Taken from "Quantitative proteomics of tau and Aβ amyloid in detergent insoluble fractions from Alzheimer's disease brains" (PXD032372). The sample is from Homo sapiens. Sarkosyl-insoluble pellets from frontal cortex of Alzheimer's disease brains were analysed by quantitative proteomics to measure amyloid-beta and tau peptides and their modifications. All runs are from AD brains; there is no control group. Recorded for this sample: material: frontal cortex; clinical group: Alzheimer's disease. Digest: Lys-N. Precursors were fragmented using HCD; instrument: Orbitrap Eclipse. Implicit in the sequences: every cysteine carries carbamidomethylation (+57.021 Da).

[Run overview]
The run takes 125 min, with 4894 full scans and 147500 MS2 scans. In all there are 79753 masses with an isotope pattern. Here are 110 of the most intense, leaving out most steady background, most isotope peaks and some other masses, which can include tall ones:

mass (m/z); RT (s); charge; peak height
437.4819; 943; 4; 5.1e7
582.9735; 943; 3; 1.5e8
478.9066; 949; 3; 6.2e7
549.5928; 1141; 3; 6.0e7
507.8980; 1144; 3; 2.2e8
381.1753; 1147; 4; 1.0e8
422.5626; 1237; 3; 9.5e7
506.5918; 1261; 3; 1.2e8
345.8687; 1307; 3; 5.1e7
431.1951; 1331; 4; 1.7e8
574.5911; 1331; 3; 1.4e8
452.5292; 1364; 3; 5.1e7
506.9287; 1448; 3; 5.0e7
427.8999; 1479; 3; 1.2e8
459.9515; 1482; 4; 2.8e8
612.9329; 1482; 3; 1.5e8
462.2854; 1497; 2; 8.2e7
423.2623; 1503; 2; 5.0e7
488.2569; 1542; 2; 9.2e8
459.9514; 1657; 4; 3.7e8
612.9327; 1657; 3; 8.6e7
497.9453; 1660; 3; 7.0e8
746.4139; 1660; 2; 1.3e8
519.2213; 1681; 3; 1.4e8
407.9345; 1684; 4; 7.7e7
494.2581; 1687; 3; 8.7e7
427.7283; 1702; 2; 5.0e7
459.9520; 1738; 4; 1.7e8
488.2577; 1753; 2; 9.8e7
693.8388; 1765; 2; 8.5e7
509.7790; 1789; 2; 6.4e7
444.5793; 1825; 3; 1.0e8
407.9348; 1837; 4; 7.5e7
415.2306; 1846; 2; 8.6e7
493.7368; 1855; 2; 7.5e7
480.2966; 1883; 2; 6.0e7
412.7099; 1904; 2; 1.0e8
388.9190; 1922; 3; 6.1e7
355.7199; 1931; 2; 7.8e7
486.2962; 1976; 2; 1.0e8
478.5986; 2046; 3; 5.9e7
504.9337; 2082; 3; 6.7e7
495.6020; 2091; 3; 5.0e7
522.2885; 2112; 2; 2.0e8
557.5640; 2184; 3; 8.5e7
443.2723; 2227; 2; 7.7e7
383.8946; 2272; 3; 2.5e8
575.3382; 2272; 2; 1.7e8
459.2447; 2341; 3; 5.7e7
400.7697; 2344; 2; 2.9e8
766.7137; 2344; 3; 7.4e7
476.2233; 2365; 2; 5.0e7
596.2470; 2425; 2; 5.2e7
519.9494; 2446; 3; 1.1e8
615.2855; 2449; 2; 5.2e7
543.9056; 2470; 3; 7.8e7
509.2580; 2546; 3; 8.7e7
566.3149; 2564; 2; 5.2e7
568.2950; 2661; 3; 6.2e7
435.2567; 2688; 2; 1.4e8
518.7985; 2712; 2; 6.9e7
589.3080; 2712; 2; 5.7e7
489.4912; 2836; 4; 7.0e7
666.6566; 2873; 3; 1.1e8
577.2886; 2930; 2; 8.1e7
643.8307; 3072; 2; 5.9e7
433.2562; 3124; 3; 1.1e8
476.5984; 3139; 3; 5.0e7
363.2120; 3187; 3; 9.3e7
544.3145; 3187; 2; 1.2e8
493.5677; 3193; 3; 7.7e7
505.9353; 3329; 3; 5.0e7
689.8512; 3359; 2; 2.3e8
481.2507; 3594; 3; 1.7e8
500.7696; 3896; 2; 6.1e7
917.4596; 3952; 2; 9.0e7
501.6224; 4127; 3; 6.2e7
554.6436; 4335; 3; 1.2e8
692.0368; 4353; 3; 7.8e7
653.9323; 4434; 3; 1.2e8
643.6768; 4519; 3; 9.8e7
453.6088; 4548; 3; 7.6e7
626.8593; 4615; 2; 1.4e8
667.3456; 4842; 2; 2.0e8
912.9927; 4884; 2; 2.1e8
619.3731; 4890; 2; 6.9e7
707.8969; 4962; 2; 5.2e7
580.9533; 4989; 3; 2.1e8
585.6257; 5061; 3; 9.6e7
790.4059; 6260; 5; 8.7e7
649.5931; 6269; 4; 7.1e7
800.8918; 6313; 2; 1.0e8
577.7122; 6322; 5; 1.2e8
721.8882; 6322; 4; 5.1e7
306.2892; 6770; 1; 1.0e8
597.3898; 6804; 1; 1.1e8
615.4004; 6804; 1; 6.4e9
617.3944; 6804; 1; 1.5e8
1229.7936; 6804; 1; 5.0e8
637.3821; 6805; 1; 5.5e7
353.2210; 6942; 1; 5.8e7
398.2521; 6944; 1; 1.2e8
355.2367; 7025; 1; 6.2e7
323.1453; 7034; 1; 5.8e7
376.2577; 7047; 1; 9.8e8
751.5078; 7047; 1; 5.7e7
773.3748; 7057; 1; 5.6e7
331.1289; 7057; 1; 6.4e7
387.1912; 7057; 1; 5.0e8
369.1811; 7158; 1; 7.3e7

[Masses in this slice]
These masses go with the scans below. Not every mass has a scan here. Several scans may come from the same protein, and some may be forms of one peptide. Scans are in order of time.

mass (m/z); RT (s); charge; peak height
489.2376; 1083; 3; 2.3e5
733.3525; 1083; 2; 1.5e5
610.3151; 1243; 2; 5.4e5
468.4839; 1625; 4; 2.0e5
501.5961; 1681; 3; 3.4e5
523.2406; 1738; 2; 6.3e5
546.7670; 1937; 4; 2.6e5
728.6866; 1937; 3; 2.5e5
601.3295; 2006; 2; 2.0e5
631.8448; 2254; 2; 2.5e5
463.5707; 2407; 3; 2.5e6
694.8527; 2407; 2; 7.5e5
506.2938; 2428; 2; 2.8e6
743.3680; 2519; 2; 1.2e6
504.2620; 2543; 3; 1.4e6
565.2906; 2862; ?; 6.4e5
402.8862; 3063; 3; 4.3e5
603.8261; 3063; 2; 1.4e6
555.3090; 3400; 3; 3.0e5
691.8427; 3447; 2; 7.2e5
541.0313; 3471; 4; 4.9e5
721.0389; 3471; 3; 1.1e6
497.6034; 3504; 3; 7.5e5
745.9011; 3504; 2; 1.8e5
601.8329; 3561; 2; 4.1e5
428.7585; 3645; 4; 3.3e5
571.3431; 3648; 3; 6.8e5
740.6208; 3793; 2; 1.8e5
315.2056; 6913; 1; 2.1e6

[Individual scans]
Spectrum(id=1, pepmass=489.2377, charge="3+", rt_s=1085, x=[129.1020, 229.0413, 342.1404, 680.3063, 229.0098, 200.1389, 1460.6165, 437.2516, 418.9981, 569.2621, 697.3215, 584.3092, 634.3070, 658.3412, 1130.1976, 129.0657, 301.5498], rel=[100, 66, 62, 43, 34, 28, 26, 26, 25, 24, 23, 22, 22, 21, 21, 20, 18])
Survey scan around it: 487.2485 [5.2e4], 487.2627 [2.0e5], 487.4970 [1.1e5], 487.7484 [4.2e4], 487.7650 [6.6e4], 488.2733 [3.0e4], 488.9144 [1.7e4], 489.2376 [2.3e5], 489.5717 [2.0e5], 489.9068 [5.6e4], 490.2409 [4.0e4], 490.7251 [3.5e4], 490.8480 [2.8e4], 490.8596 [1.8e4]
Fragment matches: 342.1404 y3 | 569.2621 y5 | 697.3215 y6 | 200.1389 b2 | 584.3092 b6 | 680.3063 y6-NH3 | 437.2516 b5-H2O
Top hit: KAPGTEGQQQVHGE [probable]
Source protein: Protein lifeguard 2 (FAIM2, Q9BWQ8)

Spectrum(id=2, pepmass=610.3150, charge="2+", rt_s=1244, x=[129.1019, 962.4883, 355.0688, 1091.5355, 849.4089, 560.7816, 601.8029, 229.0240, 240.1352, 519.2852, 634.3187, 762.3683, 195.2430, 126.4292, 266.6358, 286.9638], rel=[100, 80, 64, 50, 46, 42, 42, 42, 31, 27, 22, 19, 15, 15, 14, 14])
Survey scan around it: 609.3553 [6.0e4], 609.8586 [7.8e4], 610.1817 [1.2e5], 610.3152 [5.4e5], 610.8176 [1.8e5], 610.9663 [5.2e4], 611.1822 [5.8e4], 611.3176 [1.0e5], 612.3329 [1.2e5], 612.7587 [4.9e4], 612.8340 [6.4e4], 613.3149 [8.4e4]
Fragment matches: 519.2852 y5 | 634.3187 y6 | 762.3683 y7 | 849.4089 y8 | 962.4883 y9 | 1091.5355 y10 | 240.1352 b2-H2O | 601.8029 p-NH3 2+
Top hit: KELSQDSTGRV [confident]
Source protein: Spermine synthase (SMS, P52788)

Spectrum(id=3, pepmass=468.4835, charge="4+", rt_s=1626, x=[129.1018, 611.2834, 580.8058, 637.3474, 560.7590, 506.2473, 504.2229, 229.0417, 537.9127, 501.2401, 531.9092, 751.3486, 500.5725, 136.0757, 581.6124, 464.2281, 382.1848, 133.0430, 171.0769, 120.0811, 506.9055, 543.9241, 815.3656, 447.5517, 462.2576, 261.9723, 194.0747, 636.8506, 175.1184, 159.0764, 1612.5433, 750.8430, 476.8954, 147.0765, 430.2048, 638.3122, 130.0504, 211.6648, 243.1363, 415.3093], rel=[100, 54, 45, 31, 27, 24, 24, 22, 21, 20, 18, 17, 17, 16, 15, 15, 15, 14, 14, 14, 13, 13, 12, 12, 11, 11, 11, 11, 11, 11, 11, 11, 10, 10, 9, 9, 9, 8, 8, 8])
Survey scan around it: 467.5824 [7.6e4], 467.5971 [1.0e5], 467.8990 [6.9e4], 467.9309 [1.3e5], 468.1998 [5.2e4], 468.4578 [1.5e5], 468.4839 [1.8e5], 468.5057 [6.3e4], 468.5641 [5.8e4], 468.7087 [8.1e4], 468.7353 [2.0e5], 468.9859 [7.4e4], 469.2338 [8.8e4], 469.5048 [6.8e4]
Fragment matches: 175.1184 y1 | 382.1848 y6 2+ | 504.2229 y8 2+ | 560.7590 y9 2+ | 611.2834 y10 2+ | 750.8430 y13 2+ | 815.3656 y14 2+ | 543.9241 y14 3+ | 581.6124 y15 3+ | 464.2281 p-NH3 4+ | 133.0430 imm. C(cam) | 751.3486 y13 2+ isotope
Top hit: KLEAAHTLEDCASRNR [confident]
Source protein: Kinesin light chain 2 (KLC2, Q9H0B6)

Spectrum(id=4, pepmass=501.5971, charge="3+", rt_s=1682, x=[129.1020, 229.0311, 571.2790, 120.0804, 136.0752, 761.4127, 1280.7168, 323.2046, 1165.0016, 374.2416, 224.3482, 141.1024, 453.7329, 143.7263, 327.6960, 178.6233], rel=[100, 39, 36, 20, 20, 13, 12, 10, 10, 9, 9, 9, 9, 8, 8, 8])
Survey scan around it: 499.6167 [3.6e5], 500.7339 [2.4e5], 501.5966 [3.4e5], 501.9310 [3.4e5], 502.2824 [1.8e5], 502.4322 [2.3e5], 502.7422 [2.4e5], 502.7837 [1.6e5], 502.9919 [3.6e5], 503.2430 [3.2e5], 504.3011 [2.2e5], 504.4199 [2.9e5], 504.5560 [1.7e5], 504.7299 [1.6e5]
Fragment matches: none
Top hit: no confident match

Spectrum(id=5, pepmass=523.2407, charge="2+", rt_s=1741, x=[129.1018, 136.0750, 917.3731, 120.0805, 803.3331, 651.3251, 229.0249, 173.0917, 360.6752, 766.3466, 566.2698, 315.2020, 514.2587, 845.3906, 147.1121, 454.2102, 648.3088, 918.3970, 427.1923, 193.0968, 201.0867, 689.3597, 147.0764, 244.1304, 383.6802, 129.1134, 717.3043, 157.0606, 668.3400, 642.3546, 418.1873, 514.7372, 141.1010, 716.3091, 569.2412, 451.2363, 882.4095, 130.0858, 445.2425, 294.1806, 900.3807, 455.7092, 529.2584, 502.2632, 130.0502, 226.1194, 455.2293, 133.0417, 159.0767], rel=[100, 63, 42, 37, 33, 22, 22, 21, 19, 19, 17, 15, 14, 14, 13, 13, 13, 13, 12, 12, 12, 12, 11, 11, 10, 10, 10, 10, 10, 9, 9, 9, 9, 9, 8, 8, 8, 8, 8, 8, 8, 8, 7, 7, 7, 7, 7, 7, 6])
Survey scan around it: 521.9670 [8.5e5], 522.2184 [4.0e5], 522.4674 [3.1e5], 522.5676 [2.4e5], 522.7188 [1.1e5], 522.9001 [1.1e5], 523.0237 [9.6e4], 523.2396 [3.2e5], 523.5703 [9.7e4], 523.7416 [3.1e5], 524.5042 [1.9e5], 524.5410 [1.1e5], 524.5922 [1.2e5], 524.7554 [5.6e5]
Fragment matches: 147.1121 y1 | 294.1806 y2 | 454.2102 y3 | 569.2412 y4 | 716.3091 y5 | 803.3331 y6 | 917.3731 y7 | 129.1018 y1-H2O | 130.0858 y1-NH3 | 226.1194 b2-NH3 | 514.7372 p-NH3 2+ | 120.0805 imm. F | 133.0417 imm. C(cam)
Top hit: KNSFDCFK [confident]
Source protein: Electrogenic aspartate/glutamate antiporter SLC25A12, mitochondrial (SLC25A12, O75746) (or a close relative)

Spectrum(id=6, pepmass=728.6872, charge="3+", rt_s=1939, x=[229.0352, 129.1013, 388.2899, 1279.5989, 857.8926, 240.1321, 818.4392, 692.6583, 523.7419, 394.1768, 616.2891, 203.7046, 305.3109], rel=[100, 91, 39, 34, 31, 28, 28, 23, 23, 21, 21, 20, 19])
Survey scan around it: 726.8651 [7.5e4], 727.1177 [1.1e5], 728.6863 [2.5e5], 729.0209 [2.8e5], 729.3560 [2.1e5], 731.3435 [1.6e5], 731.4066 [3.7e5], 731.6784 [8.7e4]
Fragment matches: 388.2899 y3 | 1279.5989 y12 | 857.8926 y17 2+ | 818.4392 b8 | 240.1321 b2-H2O
Top hit: KELVSSSSSGSDSDSEVDKKL [possible]
Source protein: Activated RNA polymerase II transcriptional coactivator p15 (SUB1, P53999), if the peptide is right

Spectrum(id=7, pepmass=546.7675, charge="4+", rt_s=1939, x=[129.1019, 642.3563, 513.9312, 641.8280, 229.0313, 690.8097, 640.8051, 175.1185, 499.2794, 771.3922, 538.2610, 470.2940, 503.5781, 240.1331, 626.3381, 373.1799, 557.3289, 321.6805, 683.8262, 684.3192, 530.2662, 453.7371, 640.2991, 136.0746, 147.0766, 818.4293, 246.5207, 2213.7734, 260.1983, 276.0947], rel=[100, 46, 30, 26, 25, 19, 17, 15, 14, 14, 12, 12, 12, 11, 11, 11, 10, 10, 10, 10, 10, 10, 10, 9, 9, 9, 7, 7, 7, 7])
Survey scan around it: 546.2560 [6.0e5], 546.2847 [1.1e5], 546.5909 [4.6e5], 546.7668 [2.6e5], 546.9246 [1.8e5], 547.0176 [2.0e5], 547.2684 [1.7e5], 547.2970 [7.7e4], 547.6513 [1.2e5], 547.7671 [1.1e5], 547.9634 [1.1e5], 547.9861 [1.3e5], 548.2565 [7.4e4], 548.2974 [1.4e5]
Fragment matches: 260.1983 y2 | 640.2991 y12 2+ | 683.8262 y13 2+ | 470.2940 b4 | 557.3289 b5 | 818.4293 b8 | 240.1331 b2-H2O
Top hit: KELVSSSSSGSDSDSEVDKKL [probable]
Source protein: Activated RNA polymerase II transcriptional coactivator p15 (SUB1, P53999)

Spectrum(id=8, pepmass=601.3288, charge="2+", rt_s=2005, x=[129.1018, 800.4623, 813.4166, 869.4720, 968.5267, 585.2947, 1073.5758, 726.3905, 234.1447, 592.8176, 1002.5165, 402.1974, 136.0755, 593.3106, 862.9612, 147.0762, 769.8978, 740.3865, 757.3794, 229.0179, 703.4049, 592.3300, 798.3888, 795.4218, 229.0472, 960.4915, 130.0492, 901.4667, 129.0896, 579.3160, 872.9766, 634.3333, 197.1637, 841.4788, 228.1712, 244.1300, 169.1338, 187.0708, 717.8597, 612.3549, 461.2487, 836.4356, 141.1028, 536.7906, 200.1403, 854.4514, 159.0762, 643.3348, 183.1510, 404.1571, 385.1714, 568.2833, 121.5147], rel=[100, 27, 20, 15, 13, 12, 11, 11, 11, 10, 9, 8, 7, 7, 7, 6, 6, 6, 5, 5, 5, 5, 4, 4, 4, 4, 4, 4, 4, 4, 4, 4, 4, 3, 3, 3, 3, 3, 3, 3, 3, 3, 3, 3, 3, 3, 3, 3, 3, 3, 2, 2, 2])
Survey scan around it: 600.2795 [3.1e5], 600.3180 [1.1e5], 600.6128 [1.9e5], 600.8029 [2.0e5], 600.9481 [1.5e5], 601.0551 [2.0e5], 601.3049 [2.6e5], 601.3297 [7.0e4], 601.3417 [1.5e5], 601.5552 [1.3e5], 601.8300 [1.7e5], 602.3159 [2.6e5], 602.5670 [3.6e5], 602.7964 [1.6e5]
Fragment matches: 703.4049 y7 | 800.4623 y8 | 1002.5165 y10 | 1073.5758 y11 | 200.1403 b2 | 402.1974 b4 | 385.1714 b4-NH3 | 592.3300 p-H2O 2+ | 592.8176 p-NH3 2+
Top hit: KASDPASSLRVA [probable]
Source protein: RalBP1-associated Eps domain-containing protein 1 (REPS1, Q96D71)

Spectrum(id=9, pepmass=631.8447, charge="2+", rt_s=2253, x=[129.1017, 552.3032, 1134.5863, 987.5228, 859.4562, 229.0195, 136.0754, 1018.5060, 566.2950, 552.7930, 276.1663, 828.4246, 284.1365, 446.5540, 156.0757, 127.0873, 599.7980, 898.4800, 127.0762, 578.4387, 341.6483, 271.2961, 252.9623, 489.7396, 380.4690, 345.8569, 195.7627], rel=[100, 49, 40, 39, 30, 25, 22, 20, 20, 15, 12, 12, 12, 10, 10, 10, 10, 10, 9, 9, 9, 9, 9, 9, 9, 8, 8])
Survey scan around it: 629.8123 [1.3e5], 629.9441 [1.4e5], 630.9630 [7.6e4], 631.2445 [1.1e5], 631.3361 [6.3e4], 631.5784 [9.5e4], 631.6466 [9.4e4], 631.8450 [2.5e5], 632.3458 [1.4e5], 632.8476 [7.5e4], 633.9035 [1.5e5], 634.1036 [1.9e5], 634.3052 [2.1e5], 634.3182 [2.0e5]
Fragment matches: 859.4562 y9 | 987.5228 y10 | 1134.5863 y11 | 276.1663 b2 | 1018.5060 b10 | 566.2950 b11 2+
Top hit: KFQGGREASGIL [probable]
Source protein: U6 snRNA-associated Sm-like protein LSm7 (LSM7, Q9UK45)

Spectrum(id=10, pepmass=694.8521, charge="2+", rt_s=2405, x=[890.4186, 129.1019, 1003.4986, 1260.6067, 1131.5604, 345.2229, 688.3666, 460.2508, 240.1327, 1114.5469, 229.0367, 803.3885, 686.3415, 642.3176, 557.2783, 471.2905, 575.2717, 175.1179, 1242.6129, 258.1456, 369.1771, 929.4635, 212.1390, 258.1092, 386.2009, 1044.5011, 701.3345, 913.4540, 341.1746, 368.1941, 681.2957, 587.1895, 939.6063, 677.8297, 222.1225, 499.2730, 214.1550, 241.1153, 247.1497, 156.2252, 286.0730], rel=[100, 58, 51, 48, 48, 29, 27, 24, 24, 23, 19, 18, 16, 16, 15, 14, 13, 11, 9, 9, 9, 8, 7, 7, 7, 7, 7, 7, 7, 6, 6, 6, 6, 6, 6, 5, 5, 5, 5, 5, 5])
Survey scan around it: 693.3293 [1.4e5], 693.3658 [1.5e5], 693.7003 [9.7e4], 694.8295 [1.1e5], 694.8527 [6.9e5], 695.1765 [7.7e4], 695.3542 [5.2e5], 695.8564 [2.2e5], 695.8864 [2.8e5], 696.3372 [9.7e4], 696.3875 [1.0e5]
Fragment matches: 175.1179 y1 | 345.2229 y3 | 460.2508 y4 | 575.2717 y5 | 688.3666 y6 | 803.3885 y7 | 890.4186 y8 | 1003.4986 y9 | 1131.5604 y10 | 1260.6067 y11 | 258.1456 b2 | 386.2009 b3 | 701.3345 b6 | 929.4635 b8 | 1044.5011 b9 | 557.2783 y5-H2O | 1114.5469 y10-NH3 | 1242.6129 y11-H2O | 240.1327 b2-H2O | 241.1153 b2-NH3 | 368.1941 b3-H2O | 369.1771 b3-NH3 | 686.3415 p-NH3 2+ | 258.1092 int. EQ
Top hit: KEQISDIDDAVR [confident]
Source protein: Activated RNA polymerase II transcriptional coactivator p15 (SUB1, P53999)

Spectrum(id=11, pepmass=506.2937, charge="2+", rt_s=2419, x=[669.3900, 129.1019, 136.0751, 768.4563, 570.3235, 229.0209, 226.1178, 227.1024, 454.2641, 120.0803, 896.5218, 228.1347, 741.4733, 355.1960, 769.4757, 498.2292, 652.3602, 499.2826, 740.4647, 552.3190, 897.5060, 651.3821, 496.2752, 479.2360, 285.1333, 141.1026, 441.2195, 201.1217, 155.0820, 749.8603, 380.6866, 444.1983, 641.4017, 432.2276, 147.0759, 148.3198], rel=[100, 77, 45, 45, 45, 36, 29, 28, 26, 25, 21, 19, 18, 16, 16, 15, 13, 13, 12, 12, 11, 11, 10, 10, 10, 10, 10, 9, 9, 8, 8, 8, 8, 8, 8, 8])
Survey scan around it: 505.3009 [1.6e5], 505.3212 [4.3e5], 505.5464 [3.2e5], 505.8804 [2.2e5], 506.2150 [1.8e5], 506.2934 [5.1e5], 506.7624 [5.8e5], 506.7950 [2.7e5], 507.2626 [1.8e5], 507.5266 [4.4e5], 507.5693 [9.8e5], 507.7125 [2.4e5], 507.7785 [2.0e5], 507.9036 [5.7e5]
Fragment matches: 499.2826 b5 | 570.3235 b6 | 669.3900 b7 | 768.4563 b8 | 896.5218 b9 | 226.1178 y2-H2O | 227.1024 y2-NH3 | 496.2752 y5-NH3 | 552.3190 b6-H2O | 651.3821 b7-H2O | 652.3602 b7-NH3 | 740.4647 a8 | 355.1960 int. PSVA | 454.2641 int. PSVAV
Top hit: KSPSVAVVQP [confident]
Source protein: Electrogenic aspartate/glutamate antiporter SLC25A12, mitochondrial (SLC25A12, O75746)

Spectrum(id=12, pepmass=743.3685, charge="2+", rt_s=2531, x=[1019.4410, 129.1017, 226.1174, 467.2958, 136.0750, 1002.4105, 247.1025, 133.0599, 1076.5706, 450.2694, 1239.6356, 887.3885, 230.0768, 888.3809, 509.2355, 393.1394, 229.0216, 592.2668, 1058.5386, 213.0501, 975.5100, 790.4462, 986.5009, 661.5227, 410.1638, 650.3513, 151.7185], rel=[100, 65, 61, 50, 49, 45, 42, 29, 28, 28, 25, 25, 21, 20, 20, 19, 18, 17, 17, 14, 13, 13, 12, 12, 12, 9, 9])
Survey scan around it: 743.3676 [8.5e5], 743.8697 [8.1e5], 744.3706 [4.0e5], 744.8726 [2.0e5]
Fragment matches: 133.0599 y1 | 247.1025 y2 | 410.1638 y3 | 1019.4410 y9 | 467.2958 b4 | 790.4462 b7 | 975.5100 b9 | 1076.5706 b10 | 1239.6356 b11 | 230.0768 y2-NH3 | 393.1394 y3-NH3 | 1002.4105 y9-NH3 | 450.2694 b4-NH3 | 226.1174 int. PQ | 509.2355 int. PPEGQ | 136.0750 imm. Y
Top hit: KLPQPPEGQTYNN [confident]
Source protein: Ubiquitin-conjugating enzyme E2 variant 2 (UBE2V2, Q15819)

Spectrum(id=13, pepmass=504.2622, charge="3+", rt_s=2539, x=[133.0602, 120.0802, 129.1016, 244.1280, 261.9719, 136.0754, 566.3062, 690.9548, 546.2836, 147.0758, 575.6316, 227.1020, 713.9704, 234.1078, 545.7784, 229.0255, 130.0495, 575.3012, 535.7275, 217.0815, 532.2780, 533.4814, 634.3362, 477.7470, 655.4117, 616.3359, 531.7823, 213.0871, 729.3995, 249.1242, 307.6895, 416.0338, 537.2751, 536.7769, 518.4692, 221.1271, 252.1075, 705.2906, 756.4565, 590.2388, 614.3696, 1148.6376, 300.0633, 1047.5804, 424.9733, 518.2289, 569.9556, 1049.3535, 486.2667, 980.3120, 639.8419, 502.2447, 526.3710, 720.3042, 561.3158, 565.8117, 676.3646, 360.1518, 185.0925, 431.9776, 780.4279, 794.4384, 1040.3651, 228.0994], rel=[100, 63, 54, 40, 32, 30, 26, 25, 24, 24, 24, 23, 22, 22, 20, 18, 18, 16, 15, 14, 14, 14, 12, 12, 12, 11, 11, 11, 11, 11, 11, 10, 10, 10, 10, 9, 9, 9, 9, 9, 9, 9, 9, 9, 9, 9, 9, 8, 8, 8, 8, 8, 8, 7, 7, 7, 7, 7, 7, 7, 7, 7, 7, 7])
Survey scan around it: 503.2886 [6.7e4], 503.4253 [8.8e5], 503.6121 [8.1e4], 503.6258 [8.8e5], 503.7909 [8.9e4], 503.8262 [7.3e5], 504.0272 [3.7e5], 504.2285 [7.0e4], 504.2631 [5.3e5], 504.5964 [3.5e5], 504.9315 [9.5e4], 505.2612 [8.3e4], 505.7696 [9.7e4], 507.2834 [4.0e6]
Fragment matches: 133.0602 y1 | 234.1078 y2 | 129.1016 b2 2+ | 526.3710 b5 | 655.4117 b6 | 756.4565 b7 | 1047.5804 b10 | 1148.6376 b11 | 217.0815 y2-NH3 | 590.2388 y6-H2O | 565.8117 b11-H2O 2+ | 566.3062 b11-NH3 2+ | 120.0802 imm. F
Top hit: KKGVLETFSGTETN [confident]
Source protein: GTP:AMP phosphotransferase AK3, mitochondrial (AK3, Q9UIJ7)

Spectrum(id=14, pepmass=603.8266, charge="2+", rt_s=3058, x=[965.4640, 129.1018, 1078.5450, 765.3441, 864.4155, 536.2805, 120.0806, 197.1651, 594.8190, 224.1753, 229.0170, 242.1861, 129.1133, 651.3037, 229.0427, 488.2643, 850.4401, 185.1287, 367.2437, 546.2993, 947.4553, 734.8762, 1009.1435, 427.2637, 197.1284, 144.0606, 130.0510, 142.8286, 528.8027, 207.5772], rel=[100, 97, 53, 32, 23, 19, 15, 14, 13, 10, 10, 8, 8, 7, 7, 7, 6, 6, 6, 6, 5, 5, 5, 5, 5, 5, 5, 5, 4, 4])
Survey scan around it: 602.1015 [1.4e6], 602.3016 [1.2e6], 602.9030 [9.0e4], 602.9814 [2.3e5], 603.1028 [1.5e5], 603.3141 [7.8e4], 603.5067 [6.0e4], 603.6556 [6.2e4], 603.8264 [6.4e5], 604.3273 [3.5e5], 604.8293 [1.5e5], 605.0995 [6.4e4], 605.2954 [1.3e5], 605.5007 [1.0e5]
Fragment matches: 536.2805 y4 | 651.3037 y5 | 765.3441 y6 | 864.4155 y7 | 965.4640 y8 | 1078.5450 y9 | 242.1861 b2 | 947.4553 y8-H2O | 224.1753 b2-H2O | 594.8190 p-H2O 2+ | 120.0806 imm. F | 129.1133 imm. R
Top hit: KLTVNDFVRD [confident]
Source protein: Electrogenic aspartate/glutamate antiporter SLC25A12, mitochondrial (SLC25A12, O75746) (or a close relative)

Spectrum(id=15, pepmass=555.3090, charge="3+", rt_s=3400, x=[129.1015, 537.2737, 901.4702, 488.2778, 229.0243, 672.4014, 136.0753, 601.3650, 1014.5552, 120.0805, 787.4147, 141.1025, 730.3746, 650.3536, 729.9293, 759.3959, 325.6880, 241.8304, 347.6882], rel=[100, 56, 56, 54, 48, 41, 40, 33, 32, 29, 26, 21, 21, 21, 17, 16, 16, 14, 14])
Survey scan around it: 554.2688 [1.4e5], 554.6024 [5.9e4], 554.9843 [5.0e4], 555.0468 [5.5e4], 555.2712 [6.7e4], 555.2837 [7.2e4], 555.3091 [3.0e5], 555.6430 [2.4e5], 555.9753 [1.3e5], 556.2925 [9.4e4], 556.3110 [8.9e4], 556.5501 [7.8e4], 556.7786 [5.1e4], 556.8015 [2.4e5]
Fragment matches: 488.2778 y4 | 601.3650 y5 | 672.4014 y6 | 901.4702 y8 | 1014.5552 y9 | 537.2737 b5 | 650.3536 b6 | 325.6880 b6 2+ | 759.3959 y14-H2O 2+
Top hit: KEAAHLLNDALAIRE [probable]
Source protein: Kinesin light chain 2 (KLC2, Q9H0B6)

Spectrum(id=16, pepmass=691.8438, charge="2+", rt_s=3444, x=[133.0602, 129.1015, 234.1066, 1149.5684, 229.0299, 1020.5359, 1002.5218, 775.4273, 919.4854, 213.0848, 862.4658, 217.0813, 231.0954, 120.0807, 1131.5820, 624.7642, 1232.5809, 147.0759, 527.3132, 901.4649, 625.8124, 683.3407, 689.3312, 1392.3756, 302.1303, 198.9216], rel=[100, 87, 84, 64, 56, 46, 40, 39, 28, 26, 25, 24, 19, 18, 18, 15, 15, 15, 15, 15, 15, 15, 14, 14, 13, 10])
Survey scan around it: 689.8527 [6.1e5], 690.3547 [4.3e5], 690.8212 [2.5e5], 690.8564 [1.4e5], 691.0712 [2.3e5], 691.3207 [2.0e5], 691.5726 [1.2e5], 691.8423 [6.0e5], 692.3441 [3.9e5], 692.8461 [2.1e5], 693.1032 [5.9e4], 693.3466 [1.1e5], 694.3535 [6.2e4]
Compared with scan 13, this peptide measures about 128.09 Da lighter. Recurring here: that scan's y1 and y2. Shifted by that mass: that scan's b6 to 527.3132 (b5 here), b10 to 919.4854 (b9 here), b11 to 1020.5359 (b10 here).
Fragment matches: 133.0602 y1 | 234.1066 y2 | 527.3132 b5 | 775.4273 b7 | 862.4658 b8 | 919.4854 b9 | 1020.5359 b10 | 1149.5684 b11 | 625.8124 b12 2+ | 217.0813 y2-NH3 | 901.4649 b9-H2O | 1002.5218 b10-H2O | 213.0848 int. ET-H2O | 231.0954 int. ET | 120.0807 imm. F
Top hit: KGVLETFSGTETN [confident]
Source protein: GTP:AMP phosphotransferase AK3, mitochondrial (AK3, Q9UIJ7)

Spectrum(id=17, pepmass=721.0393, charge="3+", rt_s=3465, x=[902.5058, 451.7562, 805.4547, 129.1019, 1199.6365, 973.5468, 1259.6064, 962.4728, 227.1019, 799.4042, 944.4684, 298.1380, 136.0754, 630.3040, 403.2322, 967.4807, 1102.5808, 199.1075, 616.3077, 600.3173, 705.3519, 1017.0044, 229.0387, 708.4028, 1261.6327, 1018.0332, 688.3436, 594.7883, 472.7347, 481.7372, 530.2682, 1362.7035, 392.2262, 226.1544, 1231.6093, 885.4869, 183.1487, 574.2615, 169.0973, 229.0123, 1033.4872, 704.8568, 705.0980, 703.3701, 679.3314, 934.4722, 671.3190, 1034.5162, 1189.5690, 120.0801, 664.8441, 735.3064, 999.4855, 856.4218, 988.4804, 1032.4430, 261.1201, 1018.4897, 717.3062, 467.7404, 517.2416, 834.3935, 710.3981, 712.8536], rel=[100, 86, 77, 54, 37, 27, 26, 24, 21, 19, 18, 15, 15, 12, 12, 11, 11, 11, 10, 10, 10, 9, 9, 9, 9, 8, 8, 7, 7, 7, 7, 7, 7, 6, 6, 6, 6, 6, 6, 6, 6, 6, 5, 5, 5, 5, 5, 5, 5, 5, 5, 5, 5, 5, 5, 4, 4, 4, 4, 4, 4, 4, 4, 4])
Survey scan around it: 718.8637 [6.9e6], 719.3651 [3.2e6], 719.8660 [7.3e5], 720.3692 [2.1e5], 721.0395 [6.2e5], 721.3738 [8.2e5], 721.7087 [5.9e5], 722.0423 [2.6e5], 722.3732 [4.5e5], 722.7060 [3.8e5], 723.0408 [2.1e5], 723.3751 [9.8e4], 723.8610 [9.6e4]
Fragment matches: 708.4028 y6 | 805.4547 y7 | 403.2322 y7 2+ | 902.5058 y8 | 451.7562 y8 2+ | 973.5468 y9 | 1102.5808 y10 | 1199.6365 y11 | 600.3173 y11 2+ | 1362.7035 y12 | 967.4807 y17 2+ | 1017.0044 y18 2+ | 517.2416 b4 | 574.2615 b5 | 671.3190 b6 | 799.4042 b7 | 962.4728 b8 | 481.7372 b8 2+ | 530.2682 b9 2+ | 594.7883 b10 2+ | 1259.6064 b11 | 630.3040 b11 2+ | 885.4869 y8-NH3 | 944.4684 b8-H2O | 472.7347 b8-H2O 2+ | 934.4722 a8 | 1231.6093 a11 | 169.0973 int. AP | 199.1075 int. PE-CO | 226.1544 int. PK | 227.1019 int. PE | 261.1201 int. YP | 298.1380 int. PEA | 120.0801 imm. F | 136.0754 imm. Y
Top hit: KVECGPKYPEAPPSVRFVT [confident]
Source protein: Ubiquitin-conjugating enzyme E2 variant 2 (UBE2V2, Q15819)

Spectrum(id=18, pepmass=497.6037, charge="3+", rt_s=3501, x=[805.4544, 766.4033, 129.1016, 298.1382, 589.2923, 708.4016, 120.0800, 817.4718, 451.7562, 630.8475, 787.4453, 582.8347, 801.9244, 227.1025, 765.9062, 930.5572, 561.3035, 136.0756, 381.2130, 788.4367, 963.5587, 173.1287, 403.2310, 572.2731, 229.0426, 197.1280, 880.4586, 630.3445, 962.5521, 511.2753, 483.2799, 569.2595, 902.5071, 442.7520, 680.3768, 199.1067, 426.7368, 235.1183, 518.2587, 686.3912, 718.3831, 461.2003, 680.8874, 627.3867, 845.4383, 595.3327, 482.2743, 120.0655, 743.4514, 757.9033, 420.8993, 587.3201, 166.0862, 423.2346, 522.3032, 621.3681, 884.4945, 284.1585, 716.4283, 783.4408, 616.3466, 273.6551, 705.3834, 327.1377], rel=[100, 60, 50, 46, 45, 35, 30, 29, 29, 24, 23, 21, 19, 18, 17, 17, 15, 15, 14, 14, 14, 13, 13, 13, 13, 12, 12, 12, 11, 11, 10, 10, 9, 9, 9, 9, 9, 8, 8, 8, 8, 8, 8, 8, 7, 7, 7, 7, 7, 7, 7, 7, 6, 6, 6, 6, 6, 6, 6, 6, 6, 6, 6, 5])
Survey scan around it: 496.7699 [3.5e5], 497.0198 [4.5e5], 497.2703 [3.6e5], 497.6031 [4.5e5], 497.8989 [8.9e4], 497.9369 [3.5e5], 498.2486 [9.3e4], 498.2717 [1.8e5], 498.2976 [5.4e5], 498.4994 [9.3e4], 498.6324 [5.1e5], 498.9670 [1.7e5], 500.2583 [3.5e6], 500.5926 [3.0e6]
Against scan 17, this peptide measures about 670.31 Da lighter. The peaks in common include that scan's y6, y7, y7 2+, y8 and y8 2+. Moved by the same mass: that scan's b11 to 589.2923 (b5 here).
Fragment matches: 120.0655 y1 | 522.3032 y4 | 621.3681 y5 | 708.4016 y6 | 805.4544 y7 | 403.2310 y7 2+ | 902.5071 y8 | 451.7562 y8 2+ | 518.2587 b4 | 589.2923 b5 | 787.4453 y7-H2O | 884.4945 y8-H2O | 442.7520 y8-H2O 2+ | 572.2731 b5-NH3 | 561.3035 a5 | 284.1585 int. PSV | 298.1382 int. PEA | 381.2130 int. PPSV | 461.2003 int. YPEA | 120.0800 imm. F | 136.0756 imm. Y
Top hit: KYPEAPPSVRFVT [confident]
Source protein: Ubiquitin-conjugating enzyme E2 variant 2 (UBE2V2, Q15819)

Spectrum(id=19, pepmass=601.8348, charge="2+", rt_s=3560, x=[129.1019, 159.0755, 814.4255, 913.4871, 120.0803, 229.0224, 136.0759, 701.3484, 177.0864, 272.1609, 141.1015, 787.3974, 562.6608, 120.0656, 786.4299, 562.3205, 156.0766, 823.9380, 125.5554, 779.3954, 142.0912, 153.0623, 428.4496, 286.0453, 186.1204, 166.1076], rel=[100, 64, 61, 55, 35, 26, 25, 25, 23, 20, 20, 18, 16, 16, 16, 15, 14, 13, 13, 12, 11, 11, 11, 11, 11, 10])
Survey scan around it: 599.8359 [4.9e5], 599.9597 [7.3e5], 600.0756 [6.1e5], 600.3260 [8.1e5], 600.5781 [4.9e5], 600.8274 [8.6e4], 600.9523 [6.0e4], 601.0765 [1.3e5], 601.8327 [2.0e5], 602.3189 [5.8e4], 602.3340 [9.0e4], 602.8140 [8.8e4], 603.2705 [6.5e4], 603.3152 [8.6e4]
Fragment matches: 120.0656 y1 | 177.0864 y2 | 701.3484 b6 | 814.4255 b7 | 913.4871 b8 | 159.0755 y2-H2O | 272.1609 y3-H2O | 786.4299 a7
Top hit: KLSQDEIVLGT [confident]
Source protein: Kinesin light chain 2 (KLC2, Q9H0B6)

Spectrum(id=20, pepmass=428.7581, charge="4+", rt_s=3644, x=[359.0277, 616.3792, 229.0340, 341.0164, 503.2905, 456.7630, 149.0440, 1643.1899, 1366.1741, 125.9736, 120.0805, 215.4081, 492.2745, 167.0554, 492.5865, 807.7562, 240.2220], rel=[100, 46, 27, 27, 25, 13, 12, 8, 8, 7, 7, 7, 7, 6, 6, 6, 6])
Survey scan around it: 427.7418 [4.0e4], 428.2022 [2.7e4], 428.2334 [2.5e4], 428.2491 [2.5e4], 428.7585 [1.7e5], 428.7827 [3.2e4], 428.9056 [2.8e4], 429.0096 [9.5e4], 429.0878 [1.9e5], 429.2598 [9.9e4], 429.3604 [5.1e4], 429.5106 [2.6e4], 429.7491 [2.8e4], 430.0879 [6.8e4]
Fragment matches: 503.2905 y5 | 616.3792 y6 | 456.7630 b8 2+
Top hit: KRIALTDNALIARSLG [possible]
Source protein: Large ribosomal subunit protein uL30 (RPL7, P18124), if the peptide is right

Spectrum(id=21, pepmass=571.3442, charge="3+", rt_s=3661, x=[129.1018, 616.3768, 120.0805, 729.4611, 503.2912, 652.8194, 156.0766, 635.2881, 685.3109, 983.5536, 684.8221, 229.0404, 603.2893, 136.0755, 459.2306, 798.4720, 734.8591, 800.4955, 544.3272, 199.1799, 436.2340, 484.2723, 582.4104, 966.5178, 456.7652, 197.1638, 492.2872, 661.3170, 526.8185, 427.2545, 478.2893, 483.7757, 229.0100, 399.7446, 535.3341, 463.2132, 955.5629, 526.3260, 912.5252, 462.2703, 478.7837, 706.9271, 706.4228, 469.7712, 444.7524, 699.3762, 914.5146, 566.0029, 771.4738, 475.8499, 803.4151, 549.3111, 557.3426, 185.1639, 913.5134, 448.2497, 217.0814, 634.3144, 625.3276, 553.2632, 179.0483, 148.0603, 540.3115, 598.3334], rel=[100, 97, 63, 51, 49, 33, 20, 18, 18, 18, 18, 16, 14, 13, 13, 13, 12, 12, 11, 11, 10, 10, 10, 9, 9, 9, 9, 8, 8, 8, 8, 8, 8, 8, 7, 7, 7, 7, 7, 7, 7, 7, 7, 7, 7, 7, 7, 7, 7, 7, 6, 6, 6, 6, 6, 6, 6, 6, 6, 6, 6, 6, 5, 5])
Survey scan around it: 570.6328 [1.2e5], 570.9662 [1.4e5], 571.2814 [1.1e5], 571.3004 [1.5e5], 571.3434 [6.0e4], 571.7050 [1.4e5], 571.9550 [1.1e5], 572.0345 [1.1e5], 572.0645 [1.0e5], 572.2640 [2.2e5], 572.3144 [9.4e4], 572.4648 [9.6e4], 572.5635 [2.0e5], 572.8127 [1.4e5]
Fragment matches: 503.2912 y5 | 616.3768 y6 | 729.4611 y7 | 800.4955 y8 | 582.4104 b5 | 798.4720 b7 | 399.7446 b7 2+ | 912.5252 b8 | 456.7652 b8 2+ | 983.5536 b9 | 492.2872 b9 2+ | 448.2497 b8-NH3 2+ | 483.7757 b9-NH3 2+ | 540.3115 b10-NH3 2+ | 955.5629 a9
Top hit: KRIALTDNALIARSLG [probable]
Source protein: Large ribosomal subunit protein uL30 (RPL7, P18124)

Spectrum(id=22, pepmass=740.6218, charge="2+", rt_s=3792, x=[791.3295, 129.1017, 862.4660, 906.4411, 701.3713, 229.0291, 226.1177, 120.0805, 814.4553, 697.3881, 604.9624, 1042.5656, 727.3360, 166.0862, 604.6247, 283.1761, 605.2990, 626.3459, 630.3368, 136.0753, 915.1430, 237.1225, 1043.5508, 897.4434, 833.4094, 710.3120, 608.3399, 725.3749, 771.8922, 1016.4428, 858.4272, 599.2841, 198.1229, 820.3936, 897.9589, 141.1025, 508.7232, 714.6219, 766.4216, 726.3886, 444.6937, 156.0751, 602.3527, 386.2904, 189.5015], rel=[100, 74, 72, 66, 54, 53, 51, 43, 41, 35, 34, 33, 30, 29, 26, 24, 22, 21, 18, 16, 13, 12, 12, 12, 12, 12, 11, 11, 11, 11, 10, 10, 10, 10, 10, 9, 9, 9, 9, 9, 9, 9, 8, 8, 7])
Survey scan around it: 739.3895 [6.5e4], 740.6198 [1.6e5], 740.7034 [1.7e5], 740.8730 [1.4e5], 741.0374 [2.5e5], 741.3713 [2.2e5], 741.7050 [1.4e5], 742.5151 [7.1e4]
Fragment matches: none
Top hit: not identified

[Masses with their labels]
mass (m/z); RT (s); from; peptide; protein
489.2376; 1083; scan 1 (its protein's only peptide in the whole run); KAPGTEGQQQVHGE; FAIM2 (rests on one peptide)
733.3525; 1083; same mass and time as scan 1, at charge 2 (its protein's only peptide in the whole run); KAPGTEGQQQVHGE; FAIM2 (rests on one peptide)
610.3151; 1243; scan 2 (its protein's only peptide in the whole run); KELSQDSTGRV; SMS (rests on one peptide)
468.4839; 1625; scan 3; KLEAAHTLEDCASRNR; KLC2
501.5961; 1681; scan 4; not assigned; -
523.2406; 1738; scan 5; KNSFDCFK; SLC25A12 (or a close relative)
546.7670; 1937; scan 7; KELVSSSSSGSDSDSEVDKKL; SUB1
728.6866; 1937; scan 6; KELVSSSSSGSDSDSEVDKKL (uncertain); SUB1, if the peptide is right
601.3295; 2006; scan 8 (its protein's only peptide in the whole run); KASDPASSLRVA; REPS1 (rests on one peptide)
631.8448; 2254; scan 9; KFQGGREASGIL; LSM7
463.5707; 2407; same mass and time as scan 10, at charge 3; KEQISDIDDAVR; SUB1
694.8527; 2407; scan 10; KEQISDIDDAVR; SUB1
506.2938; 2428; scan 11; KSPSVAVVQP; SLC25A12
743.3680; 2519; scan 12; KLPQPPEGQTYNN; UBE2V2
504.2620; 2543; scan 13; KKGVLETFSGTETN; AK3
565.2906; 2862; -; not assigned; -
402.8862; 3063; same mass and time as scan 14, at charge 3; KLTVNDFVRD; SLC25A12 (or a close relative)
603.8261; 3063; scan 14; KLTVNDFVRD; SLC25A12 (or a close relative)
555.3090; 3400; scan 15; KEAAHLLNDALAIRE; KLC2
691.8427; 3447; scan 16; KGVLETFSGTETN; AK3
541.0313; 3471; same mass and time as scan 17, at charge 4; KVECGPKYPEAPPSVRFVT; UBE2V2
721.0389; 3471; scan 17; KVECGPKYPEAPPSVRFVT; UBE2V2
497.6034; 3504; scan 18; KYPEAPPSVRFVT; UBE2V2
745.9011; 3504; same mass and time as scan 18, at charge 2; KYPEAPPSVRFVT; UBE2V2
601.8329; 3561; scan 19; KLSQDEIVLGT; KLC2
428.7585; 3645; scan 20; KRIALTDNALIARSLG (uncertain); RPL7, if the peptide is right
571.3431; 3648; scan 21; KRIALTDNALIARSLG; RPL7
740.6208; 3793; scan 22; not assigned; -
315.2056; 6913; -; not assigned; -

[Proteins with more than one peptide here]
- Scans 3, 15 and 19: 3 peptides of Kinesin light chain 2 (KLC2, Q9H0B6). These scans cover residues 11-21, 257-271 and 464-479 of its 622 residues.
- Scans 5, 11 and 14: 3 peptides of Electrogenic aspartate/glutamate antiporter SLC25A12, mitochondrial (SLC25A12, O75746). These scans cover residues 370-377, 406-415 and 661-670 of its 678 residues. 2 of the peptides could also come from a close relative.
- Scans 7 and 10: 2 peptides of Activated RNA polymerase II transcriptional coactivator p15 (SUB1, P53999). These scans cover residues 5-25 and 114-125 of its 127 residues. Scan 6 may belong here too.
- Scans 12, 17 and 18: 3 peptides of Ubiquitin-conjugating enzyme E2 variant 2 (UBE2V2, Q15819). These scans cover residues 66-84 and 133-145 of its 145 residues.
- Scans 13 and 16: 2 peptides of GTP:AMP phosphotransferase AK3, mitochondrial (AK3, Q9UIJ7). These scans cover residues 189-202 of its 227 residues.